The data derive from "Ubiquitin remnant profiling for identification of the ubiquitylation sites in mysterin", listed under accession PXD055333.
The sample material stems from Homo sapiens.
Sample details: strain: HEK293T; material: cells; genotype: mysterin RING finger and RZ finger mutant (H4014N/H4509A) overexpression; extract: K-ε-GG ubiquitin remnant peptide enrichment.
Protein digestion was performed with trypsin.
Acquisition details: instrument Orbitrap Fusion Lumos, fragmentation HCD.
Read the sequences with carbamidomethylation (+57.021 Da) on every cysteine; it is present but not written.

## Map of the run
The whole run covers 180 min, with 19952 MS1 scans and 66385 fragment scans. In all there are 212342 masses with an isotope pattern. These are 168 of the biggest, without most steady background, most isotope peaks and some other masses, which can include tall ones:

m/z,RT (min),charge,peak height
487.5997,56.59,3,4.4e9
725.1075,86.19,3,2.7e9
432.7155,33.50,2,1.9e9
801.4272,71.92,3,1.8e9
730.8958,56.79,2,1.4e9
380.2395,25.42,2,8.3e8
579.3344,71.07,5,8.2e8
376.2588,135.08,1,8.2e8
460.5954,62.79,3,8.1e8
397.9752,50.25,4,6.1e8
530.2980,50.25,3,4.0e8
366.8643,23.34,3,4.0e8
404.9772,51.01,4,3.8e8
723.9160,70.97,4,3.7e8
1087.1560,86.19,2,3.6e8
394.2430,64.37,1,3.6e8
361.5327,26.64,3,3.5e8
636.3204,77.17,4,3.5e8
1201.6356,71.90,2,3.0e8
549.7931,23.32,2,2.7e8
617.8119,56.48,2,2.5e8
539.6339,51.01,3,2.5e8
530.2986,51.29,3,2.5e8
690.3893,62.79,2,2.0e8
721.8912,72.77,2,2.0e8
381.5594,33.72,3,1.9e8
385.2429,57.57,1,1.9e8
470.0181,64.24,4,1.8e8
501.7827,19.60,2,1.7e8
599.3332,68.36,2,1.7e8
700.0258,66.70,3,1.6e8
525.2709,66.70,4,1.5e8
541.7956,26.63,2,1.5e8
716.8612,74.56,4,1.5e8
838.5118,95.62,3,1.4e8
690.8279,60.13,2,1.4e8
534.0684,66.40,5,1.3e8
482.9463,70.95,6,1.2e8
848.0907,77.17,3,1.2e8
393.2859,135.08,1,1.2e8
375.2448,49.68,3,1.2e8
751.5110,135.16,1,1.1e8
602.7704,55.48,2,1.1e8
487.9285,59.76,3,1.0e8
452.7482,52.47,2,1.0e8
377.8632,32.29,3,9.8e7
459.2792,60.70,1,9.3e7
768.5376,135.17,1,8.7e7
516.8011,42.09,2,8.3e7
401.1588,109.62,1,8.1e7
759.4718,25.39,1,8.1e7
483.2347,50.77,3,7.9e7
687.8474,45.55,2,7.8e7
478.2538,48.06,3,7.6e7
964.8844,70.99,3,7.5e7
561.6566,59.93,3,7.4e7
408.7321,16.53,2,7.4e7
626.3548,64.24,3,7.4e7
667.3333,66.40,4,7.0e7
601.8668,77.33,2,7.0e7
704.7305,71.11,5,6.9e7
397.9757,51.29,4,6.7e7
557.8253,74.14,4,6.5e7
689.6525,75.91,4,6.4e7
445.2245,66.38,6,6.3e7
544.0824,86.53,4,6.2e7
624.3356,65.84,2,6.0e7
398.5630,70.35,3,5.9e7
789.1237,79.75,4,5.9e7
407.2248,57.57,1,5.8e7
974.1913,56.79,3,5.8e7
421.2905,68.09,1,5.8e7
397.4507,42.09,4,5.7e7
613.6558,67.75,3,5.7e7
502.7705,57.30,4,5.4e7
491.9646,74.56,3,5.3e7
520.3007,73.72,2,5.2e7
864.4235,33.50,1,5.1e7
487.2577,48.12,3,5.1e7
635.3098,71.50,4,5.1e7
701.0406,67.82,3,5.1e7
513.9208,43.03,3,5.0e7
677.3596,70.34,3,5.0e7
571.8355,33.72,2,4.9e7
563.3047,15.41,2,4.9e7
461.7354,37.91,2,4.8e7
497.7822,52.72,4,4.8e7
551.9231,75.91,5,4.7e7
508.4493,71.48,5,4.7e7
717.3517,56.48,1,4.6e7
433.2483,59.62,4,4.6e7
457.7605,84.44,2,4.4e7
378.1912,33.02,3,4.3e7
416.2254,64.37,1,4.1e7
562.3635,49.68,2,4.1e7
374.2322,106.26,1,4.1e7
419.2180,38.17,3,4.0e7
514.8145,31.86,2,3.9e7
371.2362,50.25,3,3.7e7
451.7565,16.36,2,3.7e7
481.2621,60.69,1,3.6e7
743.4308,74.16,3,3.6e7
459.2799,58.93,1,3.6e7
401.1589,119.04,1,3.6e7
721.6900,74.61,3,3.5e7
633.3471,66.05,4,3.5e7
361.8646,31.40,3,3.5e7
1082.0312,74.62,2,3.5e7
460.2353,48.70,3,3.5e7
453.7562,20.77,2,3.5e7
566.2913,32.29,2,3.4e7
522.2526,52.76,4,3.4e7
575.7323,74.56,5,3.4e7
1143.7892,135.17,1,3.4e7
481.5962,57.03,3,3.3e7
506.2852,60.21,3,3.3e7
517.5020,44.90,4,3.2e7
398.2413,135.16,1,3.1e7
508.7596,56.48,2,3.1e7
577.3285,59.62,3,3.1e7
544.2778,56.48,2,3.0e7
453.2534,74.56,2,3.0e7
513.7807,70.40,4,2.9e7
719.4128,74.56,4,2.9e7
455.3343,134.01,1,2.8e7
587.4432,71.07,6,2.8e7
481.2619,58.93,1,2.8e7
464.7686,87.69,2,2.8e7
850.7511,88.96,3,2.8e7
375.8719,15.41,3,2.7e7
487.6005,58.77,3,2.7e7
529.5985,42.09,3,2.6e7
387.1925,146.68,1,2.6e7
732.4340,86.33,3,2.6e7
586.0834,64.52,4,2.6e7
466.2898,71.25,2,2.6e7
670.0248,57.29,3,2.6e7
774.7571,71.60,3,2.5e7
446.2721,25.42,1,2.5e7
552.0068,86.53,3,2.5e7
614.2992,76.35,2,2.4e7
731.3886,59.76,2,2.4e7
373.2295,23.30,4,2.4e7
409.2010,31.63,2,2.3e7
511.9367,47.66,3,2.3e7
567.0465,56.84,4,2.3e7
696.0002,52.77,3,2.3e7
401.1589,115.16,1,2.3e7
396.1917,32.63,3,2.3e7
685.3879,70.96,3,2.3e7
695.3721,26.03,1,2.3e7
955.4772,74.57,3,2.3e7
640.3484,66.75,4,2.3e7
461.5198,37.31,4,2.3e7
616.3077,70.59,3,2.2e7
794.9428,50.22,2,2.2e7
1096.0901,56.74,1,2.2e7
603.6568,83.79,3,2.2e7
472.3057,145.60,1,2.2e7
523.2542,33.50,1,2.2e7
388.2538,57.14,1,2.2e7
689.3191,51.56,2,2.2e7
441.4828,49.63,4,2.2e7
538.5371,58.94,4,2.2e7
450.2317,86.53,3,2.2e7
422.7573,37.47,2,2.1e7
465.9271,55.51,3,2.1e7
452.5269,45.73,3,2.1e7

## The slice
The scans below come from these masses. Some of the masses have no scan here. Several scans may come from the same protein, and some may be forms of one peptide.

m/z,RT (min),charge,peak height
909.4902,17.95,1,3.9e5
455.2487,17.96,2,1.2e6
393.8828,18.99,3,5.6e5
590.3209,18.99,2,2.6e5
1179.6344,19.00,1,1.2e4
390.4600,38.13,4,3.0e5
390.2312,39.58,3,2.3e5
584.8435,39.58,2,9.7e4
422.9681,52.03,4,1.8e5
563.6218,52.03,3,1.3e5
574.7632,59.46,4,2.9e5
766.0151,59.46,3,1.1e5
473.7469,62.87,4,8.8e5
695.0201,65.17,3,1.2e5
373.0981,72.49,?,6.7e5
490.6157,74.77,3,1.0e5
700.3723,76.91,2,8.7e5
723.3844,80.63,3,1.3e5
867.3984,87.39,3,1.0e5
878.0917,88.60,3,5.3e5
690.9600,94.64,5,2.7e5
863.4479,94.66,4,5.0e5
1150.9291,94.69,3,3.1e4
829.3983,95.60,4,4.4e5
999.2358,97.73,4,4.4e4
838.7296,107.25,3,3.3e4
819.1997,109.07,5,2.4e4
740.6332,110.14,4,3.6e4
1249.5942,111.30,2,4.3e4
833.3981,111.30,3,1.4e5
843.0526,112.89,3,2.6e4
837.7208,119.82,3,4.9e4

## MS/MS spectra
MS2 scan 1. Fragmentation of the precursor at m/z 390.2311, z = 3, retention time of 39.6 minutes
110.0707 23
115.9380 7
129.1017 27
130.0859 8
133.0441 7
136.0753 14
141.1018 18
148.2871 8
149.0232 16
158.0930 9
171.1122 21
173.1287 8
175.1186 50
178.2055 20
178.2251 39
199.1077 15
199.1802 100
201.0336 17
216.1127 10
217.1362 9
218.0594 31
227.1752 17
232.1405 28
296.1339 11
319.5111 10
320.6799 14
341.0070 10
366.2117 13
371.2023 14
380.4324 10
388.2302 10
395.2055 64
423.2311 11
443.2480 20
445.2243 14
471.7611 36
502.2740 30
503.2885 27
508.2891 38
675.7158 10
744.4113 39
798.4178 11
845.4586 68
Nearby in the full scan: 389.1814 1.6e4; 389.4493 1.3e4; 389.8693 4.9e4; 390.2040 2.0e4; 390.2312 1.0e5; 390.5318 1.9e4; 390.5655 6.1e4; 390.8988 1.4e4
Possible identities:
1. LLPTK(gg)NNVR	very strong
Matched peaks:
199.18: a2
845.46: y6
175.12: y1
744.41: y5
471.76: y7(2+)
502.27: y4
227.18: b2
371.20: y3-NH3
423.23: y6(2+)
388.23: y3
158.09: y1-NH3

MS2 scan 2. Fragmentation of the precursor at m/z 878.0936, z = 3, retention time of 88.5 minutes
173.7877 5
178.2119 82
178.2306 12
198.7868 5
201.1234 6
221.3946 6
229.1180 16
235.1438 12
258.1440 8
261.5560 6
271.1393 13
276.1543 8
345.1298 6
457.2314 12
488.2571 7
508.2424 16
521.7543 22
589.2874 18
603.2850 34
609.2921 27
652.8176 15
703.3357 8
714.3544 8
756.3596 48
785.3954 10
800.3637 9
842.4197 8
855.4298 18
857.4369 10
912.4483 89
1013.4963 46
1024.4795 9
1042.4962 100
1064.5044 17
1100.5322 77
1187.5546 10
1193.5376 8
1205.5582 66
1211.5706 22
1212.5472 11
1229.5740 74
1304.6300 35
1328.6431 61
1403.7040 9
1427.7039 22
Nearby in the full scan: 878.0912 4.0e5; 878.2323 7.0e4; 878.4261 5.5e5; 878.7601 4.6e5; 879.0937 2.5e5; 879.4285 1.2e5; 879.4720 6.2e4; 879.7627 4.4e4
Possible identities:
1. IK(gg)WGDAGAEYVVESTGVFTTMEK	very strong
Matched peaks:
1042.50: b9
912.45: y8
1100.53: y10
1229.57: y11
1205.56: b10
1328.64: y12
756.36: y6
1013.50: y9
1304.63: b11
603.29: b10(2+)
609.29: y5
1211.57: y11-H2O
1427.70: y13
521.75: b9(2+)
855.43: y7
229.12: internal VE
508.24: y4
652.82: b11(2+)
457.23: b8(2+)
1212.55: y11-NH3
785.40: b6
1187.55: b10-H2O
1403.70: b12
1024.48: b9-H2O
258.14: y2-H2O
276.15: y2
714.35: b5
842.42: b7
201.12: internal VE-CO

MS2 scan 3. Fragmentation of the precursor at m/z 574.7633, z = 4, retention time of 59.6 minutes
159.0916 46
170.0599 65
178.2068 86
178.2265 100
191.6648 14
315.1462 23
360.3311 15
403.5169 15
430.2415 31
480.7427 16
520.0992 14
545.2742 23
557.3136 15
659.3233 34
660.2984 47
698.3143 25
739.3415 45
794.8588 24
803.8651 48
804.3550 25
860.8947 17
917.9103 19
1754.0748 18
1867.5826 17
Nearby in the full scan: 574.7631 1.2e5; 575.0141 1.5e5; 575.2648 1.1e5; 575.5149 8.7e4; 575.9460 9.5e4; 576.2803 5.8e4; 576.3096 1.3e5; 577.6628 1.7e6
Possible identities:
1. WQFDIECDK(gg)TAKDDSAPR	strong
2. WQFDIECDKTAK(gg)DDSAPR	very weak
Too few site-determining ions to place the modification firmly.
Matched peaks (best match):
803.87: y13(2+)
660.30: y6
159.09: immonium W
739.34: y12(2+)
659.32: y11(2+)
430.24: y4
794.86: y13-H2O(2+)
315.15: b2
545.27: y5
917.91: y15(2+)
480.74: y9(2+)

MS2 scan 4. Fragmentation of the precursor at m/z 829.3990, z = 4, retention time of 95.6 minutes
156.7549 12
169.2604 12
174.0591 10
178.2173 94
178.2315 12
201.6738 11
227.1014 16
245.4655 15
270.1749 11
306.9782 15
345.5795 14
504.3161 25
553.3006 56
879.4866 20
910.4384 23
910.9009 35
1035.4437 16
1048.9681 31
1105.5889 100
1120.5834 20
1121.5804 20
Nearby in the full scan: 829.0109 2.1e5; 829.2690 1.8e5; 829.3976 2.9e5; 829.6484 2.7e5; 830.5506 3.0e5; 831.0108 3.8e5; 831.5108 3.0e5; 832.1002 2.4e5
Possible identities:
1. HSVK(gg)SQEPLPDDDEEFELPEFVEPFLK	strong
Matched peaks:
1105.59: y9
553.30: y9(2+)
910.90: b15(2+)
1048.97: b17(2+)
504.32: y4
910.44: b7
1121.58: b9+i
879.49: y7
1120.58: b9
227.10: internal EP

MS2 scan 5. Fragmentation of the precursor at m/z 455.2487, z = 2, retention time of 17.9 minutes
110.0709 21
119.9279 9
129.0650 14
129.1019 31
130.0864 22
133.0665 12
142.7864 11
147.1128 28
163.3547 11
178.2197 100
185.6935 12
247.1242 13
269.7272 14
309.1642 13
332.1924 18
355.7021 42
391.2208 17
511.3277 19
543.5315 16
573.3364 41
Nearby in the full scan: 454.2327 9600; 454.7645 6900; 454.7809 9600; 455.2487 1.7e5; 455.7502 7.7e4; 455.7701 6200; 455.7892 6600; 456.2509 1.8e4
Possible identities:
1. AGAHLQGGAK	very strong
Matched peaks:
355.70: y7(2+)
573.34: y6
129.10: y1-H2O
147.11: y1
130.09: y1-NH3
110.07: immonium H
332.19: y4
391.22: y8(2+)
129.07: b2
309.16: b7-H2O(2+)

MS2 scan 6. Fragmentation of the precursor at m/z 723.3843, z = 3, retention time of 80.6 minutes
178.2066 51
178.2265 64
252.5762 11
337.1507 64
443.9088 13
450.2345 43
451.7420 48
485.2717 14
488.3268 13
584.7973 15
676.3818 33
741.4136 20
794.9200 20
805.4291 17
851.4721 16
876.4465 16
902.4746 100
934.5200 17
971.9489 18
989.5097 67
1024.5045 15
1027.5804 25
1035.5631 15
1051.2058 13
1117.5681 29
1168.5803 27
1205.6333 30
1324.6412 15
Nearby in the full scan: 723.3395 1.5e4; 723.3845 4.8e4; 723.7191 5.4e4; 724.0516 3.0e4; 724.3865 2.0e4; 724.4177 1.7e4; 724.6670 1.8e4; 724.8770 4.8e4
Possible identities:
1. EPQILK(gg)EVQSPEGMISLR	strong
Matched peaks:
902.47: y8
989.51: y9
337.15: b3-H2O
451.74: y8(2+)
450.23: b4-H2O
676.38: y6
1117.57: y10
805.43: y7
485.27: internal LK(gg)E

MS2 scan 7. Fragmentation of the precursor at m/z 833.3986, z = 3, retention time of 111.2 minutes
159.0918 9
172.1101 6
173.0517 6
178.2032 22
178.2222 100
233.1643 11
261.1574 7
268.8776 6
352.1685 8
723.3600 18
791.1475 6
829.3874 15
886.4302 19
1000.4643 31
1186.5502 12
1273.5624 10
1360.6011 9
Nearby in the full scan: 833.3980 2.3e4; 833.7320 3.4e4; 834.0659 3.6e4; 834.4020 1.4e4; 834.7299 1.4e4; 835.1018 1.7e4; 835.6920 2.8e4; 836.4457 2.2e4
Possible identities:
1. FLGFFMVPAQSSWNYNFMGVR	strong
Matched peaks:
1000.46: y8
886.43: y7
723.36: y6
1186.55: y9
233.16: a2
1273.56: y10
1360.60: y11
159.09: immonium W
261.16: b2

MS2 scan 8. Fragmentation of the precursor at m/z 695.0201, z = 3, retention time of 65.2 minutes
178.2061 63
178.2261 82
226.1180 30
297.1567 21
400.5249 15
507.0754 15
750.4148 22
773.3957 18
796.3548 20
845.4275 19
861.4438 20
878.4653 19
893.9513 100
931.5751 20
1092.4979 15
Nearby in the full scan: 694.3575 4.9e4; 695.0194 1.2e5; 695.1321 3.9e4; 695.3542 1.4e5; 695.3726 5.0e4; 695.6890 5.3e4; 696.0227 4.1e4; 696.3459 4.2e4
Possible identities:
1. AGPAPPGASDGVDIQDVK(gg)FK	strong
Matched peaks:
893.95: y16(2+)
226.12: b3
750.41: y5
297.16: b4
861.44: y6-NH3
845.43: y15(2+)
878.47: y6
1092.50: b13

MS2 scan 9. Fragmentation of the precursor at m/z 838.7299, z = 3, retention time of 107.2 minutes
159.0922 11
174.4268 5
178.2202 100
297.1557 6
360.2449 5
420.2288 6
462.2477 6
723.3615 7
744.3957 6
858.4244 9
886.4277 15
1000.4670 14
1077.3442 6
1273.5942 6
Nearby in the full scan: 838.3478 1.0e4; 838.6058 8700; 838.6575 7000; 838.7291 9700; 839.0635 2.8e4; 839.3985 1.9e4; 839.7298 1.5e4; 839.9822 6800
Compared with scan 7, this peptide measures about 15.99 Da heavier. The peaks in common include scan 7's y6, y7 and y8.
Possible identities:
1. FLGFFM(ox)VPAQSSWNYNFMGVR	strong
Matched peaks:
886.43: y7
1000.47: y8
159.09: immonium W
858.42: b7
723.36: y6
1273.59: y10
297.16: internal PAQ
462.25: y4

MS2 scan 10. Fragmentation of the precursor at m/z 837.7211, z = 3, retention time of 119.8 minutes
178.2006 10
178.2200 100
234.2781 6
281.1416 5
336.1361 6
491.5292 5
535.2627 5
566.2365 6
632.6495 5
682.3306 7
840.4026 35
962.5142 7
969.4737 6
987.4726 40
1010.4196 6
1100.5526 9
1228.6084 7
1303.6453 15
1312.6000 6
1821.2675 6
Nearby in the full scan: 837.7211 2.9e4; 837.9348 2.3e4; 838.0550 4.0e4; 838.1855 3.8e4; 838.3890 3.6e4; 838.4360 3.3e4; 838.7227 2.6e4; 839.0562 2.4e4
Possible identities:
1. MGFVMGCAVGMAAGALFGTFSCLR	strong
Matched peaks:
987.47: y8
840.40: y7
1100.55: y9
682.33: y5
1228.61: y11
1010.42: b10
336.14: b3
535.26: y4

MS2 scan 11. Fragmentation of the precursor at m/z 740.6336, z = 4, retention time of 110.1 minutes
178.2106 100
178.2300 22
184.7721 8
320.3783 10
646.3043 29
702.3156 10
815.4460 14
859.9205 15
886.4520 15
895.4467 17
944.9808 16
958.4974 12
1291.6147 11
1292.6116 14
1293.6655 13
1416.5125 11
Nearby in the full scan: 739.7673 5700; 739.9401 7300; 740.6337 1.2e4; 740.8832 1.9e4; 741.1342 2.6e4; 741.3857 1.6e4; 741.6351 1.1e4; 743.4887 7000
Possible identities:
1. GVCTGWLALLVASVLQPNIHASHEDSGK	weak
Matched peaks:
646.30: y12(2+)
895.45: y17(2+)
944.98: y18(2+)
886.45: y17-H2O(2+)
859.92: y16(2+)
1292.61: y12+i
958.50: b9
1291.61: y12

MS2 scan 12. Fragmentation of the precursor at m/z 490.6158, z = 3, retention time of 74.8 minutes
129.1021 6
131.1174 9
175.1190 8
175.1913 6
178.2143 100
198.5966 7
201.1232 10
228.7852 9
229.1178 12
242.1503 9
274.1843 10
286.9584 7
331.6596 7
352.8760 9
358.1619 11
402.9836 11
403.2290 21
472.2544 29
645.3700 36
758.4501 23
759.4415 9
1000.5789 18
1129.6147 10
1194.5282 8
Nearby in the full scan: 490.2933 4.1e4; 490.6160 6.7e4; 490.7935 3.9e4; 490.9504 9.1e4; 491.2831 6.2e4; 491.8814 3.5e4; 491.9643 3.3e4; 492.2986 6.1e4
Possible identities:
1. LQVEELLK(gg)EVR	very strong
Matched peaks:
645.37: y4
758.45: y5
403.23: y3
1000.58: y7
358.16: internal VEE
1129.61: y8
274.18: y2
242.15: b2
175.12: y1

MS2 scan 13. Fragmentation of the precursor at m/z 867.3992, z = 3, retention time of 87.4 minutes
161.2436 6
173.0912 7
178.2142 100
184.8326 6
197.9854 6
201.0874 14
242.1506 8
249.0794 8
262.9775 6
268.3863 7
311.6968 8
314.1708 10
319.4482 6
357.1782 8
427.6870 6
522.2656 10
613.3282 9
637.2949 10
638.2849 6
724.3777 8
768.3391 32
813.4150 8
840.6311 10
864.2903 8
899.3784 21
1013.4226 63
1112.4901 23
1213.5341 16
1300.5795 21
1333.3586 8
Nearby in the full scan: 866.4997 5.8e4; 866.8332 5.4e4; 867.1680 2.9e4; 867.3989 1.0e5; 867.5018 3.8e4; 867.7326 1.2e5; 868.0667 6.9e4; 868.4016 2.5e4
Possible identities:
1. AEIQDMK(gg)QELSTVNMMDEFAR	very strong
Matched peaks:
1013.42: y8
768.34: y6
1112.49: y9
1300.58: y11
899.38: y7
1213.53: y10
201.09: b2
637.29: y5
314.17: b3
522.27: y4
613.33: internal K(gg)QEL
357.18: internal IQD
242.15: internal IQ
173.09: a2

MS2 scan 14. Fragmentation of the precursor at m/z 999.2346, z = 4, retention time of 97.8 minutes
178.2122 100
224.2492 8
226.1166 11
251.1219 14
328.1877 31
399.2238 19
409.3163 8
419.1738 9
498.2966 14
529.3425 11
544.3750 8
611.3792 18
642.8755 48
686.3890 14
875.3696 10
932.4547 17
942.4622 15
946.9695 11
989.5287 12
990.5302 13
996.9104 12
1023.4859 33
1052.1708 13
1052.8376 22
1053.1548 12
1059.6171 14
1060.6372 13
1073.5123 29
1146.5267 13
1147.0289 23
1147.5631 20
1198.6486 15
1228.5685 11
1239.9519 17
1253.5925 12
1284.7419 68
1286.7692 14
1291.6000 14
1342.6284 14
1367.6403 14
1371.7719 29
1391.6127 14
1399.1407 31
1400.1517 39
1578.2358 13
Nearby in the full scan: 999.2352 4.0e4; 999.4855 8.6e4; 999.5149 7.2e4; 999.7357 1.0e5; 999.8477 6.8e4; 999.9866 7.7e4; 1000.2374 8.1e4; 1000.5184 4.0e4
Possible identities:
1. VDIVAINDPFIDLNYM(ox)VYMFQYDSTHGKFHGTVK	weak
2. VDIVAINDPFIDLNYMVYM(ox)FQYDSTHGKFHGTVK	very weak
Too few site-determining ions to place the modification firmly.
Matched peaks (best match):
1023.49: y17(2+)
1399.14: y23(2+)
328.19: b3
1147.03: y19(2+)+i
611.38: b6
1198.65: y11
498.30: b5
1052.17: y26(3+)
1146.53: y19(2+)

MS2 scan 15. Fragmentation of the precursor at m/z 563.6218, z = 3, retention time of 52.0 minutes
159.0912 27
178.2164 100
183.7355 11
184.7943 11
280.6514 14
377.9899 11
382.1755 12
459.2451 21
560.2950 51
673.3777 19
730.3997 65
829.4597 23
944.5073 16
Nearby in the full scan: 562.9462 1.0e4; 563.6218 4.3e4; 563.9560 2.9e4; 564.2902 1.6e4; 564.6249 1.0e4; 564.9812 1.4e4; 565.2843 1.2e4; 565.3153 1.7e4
Possible identities:
1. WSK(gg)QTDVGITHFR	very strong
Matched peaks:
730.40: y6
560.30: y4
159.09: immonium W
829.46: y7
459.25: y3
673.38: y5
944.51: y8
280.65: y4(2+)

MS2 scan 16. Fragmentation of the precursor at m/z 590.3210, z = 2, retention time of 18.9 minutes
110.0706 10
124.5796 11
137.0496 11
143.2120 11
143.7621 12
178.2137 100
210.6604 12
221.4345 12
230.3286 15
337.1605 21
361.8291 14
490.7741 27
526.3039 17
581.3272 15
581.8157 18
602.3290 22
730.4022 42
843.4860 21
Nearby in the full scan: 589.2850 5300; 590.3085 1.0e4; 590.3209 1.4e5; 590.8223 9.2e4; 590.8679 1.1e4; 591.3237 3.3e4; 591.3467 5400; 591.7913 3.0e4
Relative to scan 5, this peptide measures about 270.14 Da heavier. Shifted by that mass, divided by the ion's charge: scan 5's y4 to 602.33 (y5 here), y6 to 843.49 (y7 here), y7(2+) to 490.77 (y8(2+) here).
Possible identities:
1. AGAHLQGGAK(gg)R	strong
Matched peaks:
730.40: y6
490.77: y8(2+)
602.33: y5
843.49: y7
337.16: b4
581.82: p-NH3(2+)
110.07: immonium H

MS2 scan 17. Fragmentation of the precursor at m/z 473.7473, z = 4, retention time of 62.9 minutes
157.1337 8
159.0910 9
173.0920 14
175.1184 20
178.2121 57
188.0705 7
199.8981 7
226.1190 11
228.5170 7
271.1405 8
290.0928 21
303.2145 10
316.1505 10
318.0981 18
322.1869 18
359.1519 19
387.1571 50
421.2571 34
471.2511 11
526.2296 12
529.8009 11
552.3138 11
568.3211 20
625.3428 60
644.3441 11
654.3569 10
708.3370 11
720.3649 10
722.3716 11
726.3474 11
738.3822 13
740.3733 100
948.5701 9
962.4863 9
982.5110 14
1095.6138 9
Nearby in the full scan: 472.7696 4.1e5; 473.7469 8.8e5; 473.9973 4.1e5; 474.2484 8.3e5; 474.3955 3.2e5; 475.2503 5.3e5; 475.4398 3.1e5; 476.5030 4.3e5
Possible identities:
1. ATATHTDVLK(gg)DGFVFR	very strong
Matched peaks:
740.37: y6
625.34: y5
421.26: y3
568.32: y4
175.12: y1
322.19: y2
173.09: b2
982.51: y7
226.12: b3-H2O
722.37: y6-H2O
316.15: internal TDV
1095.61: y8

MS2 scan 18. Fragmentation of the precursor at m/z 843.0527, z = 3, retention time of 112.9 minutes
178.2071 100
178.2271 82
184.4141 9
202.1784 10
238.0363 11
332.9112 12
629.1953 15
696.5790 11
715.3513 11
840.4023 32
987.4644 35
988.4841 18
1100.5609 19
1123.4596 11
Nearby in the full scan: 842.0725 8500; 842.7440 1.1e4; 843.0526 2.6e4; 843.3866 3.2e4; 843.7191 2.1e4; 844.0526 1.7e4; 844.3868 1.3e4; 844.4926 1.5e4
Possible identities:
1. MGFVM(ox)GCAVGMAAGALFGTFSCLR	very weak
2. MGFVMGCAVGM(ox)AAGALFGTFSCLR	very weak
3. M(ox)GFVMGCAVGMAAGALFGTFSCLR	very weak
Too few site-determining ions to place the modification firmly.
Matched peaks (best match):
987.46: y8
840.40: y7
1100.56: y9

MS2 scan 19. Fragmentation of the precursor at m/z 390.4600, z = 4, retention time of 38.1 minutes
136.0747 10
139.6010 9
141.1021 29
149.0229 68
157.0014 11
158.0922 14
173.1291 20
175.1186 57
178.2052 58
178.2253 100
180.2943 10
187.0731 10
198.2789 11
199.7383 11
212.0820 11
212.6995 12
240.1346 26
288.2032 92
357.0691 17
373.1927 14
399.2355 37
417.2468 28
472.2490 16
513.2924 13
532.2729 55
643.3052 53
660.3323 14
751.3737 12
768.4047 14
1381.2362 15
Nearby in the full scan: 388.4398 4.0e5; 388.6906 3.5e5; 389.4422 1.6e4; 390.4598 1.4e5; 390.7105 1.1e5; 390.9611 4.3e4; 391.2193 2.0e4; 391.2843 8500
Possible identities:
1. EKSQK(gg)AIQDEIR	moderate
2. EK(gg)SQKAIQDEIR	very weak
Too few site-determining ions to place the modification firmly.
Matched peaks (best match):
288.20: y2
175.12: y1
532.27: y4
643.31: y5-NH3
399.24: y3-H2O
417.25: y3
240.13: b2-H2O
660.33: y5
158.09: y1-NH3
768.40: b6-H2O

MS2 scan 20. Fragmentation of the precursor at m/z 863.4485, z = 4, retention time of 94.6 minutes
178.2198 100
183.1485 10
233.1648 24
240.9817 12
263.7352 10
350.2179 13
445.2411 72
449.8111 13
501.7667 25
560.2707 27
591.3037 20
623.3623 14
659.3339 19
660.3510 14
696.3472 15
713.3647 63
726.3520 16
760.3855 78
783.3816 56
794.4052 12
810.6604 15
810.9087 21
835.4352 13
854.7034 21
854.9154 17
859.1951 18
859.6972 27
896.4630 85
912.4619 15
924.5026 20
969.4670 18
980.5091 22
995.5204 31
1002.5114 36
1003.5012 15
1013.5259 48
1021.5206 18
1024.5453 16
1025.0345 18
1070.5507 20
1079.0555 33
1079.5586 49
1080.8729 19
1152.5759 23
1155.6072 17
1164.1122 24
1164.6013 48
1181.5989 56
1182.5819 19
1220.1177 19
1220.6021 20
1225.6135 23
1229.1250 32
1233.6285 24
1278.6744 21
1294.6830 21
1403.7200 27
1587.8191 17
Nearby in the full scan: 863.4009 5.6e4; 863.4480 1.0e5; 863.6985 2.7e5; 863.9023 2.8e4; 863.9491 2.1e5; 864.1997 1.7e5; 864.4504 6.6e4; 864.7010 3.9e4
Possible identities:
1. VIHDNFGIVEGLMTTVHAITATQK(gg)TVDGPSGK	very strong
Matched peaks:
896.46: b8
760.39: y8
445.24: y5
713.36: b13(2+)
783.38: b7
1181.60: b11
1079.56: y20(2+)+i
1013.53: y19(2+)
1002.51: y9
1079.06: y20(2+)
995.52: b9
560.27: y6
1403.72: y13
501.77: y9(2+)
1164.11: y22(2+)
1152.58: b22-NH3(2+)
1294.68: b12
1070.55: y20-NH3(2+)
591.30: b11(2+)
1220.12: y23-NH3(2+)
659.33: y7
859.20: p-NH3(4+)
1587.82: y15
1155.61: y22-NH3(2+)
726.35: b6
1024.55: b19(2+)
350.22: b3
794.41: y15(2+)

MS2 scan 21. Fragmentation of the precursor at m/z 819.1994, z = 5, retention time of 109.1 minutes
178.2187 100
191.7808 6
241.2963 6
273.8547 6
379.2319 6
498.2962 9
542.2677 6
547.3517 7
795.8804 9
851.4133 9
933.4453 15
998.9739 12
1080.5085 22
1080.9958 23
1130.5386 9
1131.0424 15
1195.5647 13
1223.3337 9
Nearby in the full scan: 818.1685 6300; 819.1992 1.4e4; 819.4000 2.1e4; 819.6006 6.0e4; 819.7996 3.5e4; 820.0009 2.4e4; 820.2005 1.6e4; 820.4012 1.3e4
Possible identities:
1. VDIVAINDPFIDLNYMVYMFQYDSTHGK(gg)FHGTVK	weak
2. VDIVAINDPFIDLNYMVYMFQYDSTHGKFHGTVK(gg)	very weak
Too few site-determining ions to place the modification firmly.
Matched peaks (best match):
1080.51: y17(2+)
933.45: y15(2+)
1195.56: y19(2+)
998.97: y16(2+)
795.88: y13(2+)
851.41: y14-NH3(2+)
498.30: b5

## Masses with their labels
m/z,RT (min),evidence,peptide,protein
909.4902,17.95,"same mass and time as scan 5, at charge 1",AGAHLQGGAK,GAPDH
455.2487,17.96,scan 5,AGAHLQGGAK,GAPDH
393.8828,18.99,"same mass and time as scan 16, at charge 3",AGAHLQGGAK(gg)R,GAPDH
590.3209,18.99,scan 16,AGAHLQGGAK(gg)R,GAPDH
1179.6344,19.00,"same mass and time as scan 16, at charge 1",AGAHLQGGAK(gg)R,GAPDH
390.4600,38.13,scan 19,EKSQK(gg)AIQDEIR (site uncertain),MAD2L1
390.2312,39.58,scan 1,LLPTK(gg)NNVR,NOL6
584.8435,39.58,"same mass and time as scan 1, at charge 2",LLPTK(gg)NNVR,NOL6
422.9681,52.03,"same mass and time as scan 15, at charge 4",WSK(gg)QTDVGITHFR,PRPF8
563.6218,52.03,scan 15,WSK(gg)QTDVGITHFR,PRPF8
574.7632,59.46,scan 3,WQFDIECDK(gg)TAKDDSAPR (site uncertain),MAD2L1
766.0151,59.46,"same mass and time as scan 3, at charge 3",WQFDIECDK(gg)TAKDDSAPR (site uncertain),MAD2L1
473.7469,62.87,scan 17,ATATHTDVLK(gg)DGFVFR,NOL6
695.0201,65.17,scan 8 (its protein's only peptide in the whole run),AGPAPPGASDGVDIQDVK(gg)FK,DHX34 (rests on one peptide)
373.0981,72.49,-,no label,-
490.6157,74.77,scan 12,LQVEELLK(gg)EVR,NOL6
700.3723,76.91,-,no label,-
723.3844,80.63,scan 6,EPQILK(gg)EVQSPEGMISLR,NOL6
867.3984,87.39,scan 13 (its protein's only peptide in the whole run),AEIQDMK(gg)QELSTVNMMDEFAR,GET1 (rests on one peptide)
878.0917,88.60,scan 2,IK(gg)WGDAGAEYVVESTGVFTTMEK,GAPDH
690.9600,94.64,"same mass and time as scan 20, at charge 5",VIHDNFGIVEGLMTTVHAITATQK(gg)TVDGPSGK,GAPDH
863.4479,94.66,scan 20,VIHDNFGIVEGLMTTVHAITATQK(gg)TVDGPSGK,GAPDH
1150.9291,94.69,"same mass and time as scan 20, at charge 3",VIHDNFGIVEGLMTTVHAITATQK(gg)TVDGPSGK,GAPDH
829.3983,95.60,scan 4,HSVK(gg)SQEPLPDDDEEFELPEFVEPFLK,PRPF8
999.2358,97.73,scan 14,VDIVAINDPFIDLNYM(ox)VYMFQYDSTHGKFHGTVK (uncertain),"GAPDH, if the peptide is right"
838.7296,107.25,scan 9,FLGFFM(ox)VPAQSSWNYNFMGVR,PRPF8
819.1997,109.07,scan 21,VDIVAINDPFIDLNYMVYMFQYDSTHGK(gg)FHGTVK (only a guess),"GAPDH, if the peptide is right"
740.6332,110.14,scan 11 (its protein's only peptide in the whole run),GVCTGWLALLVASVLQPNIHASHEDSGK (uncertain),"MTRR, if the peptide is right (rests on one peptide)"
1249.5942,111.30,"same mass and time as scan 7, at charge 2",FLGFFMVPAQSSWNYNFMGVR,PRPF8
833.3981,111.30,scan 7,FLGFFMVPAQSSWNYNFMGVR,PRPF8
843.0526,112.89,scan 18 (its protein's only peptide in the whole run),MGFVM(ox)GCAVGMAAGALFGTFSCLR (only a guess),"ROMO1, if the peptide is right (rests on one peptide)"
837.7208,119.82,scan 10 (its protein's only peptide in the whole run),MGFVMGCAVGMAAGALFGTFSCLR,ROMO1 (rests on one peptide)

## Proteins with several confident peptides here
- Scans 1, 6, 12 and 17: 4 peptides of Nucleolar protein 6 (NOL6, Q9H6R4). These scans cover residues 86-96, 267-275, 779-794 and 802-819 of its 1146 residues.
- Scans 2, 5, 16 and 20: 4 peptides of Glyceraldehyde-3-phosphate dehydrogenase (GAPDH, P04406). These scans cover residues 85-118 and 163-194 of its 335 residues. Scans 14 and 21 may belong here too.
- Scans 3 and 19: 2 peptides of Mitotic spindle assembly checkpoint protein MAD2A (MAD2L1, Q13257). These scans cover residues 100-129 of its 205 residues.
- Scans 4, 7, 9 and 15: 3 peptides of Pre-mRNA-processing-splicing factor 8 (PRPF8, Q6P2Q9). These scans cover residues 363-389, 1342-1354 and 2267-2287 of its 2335 residues.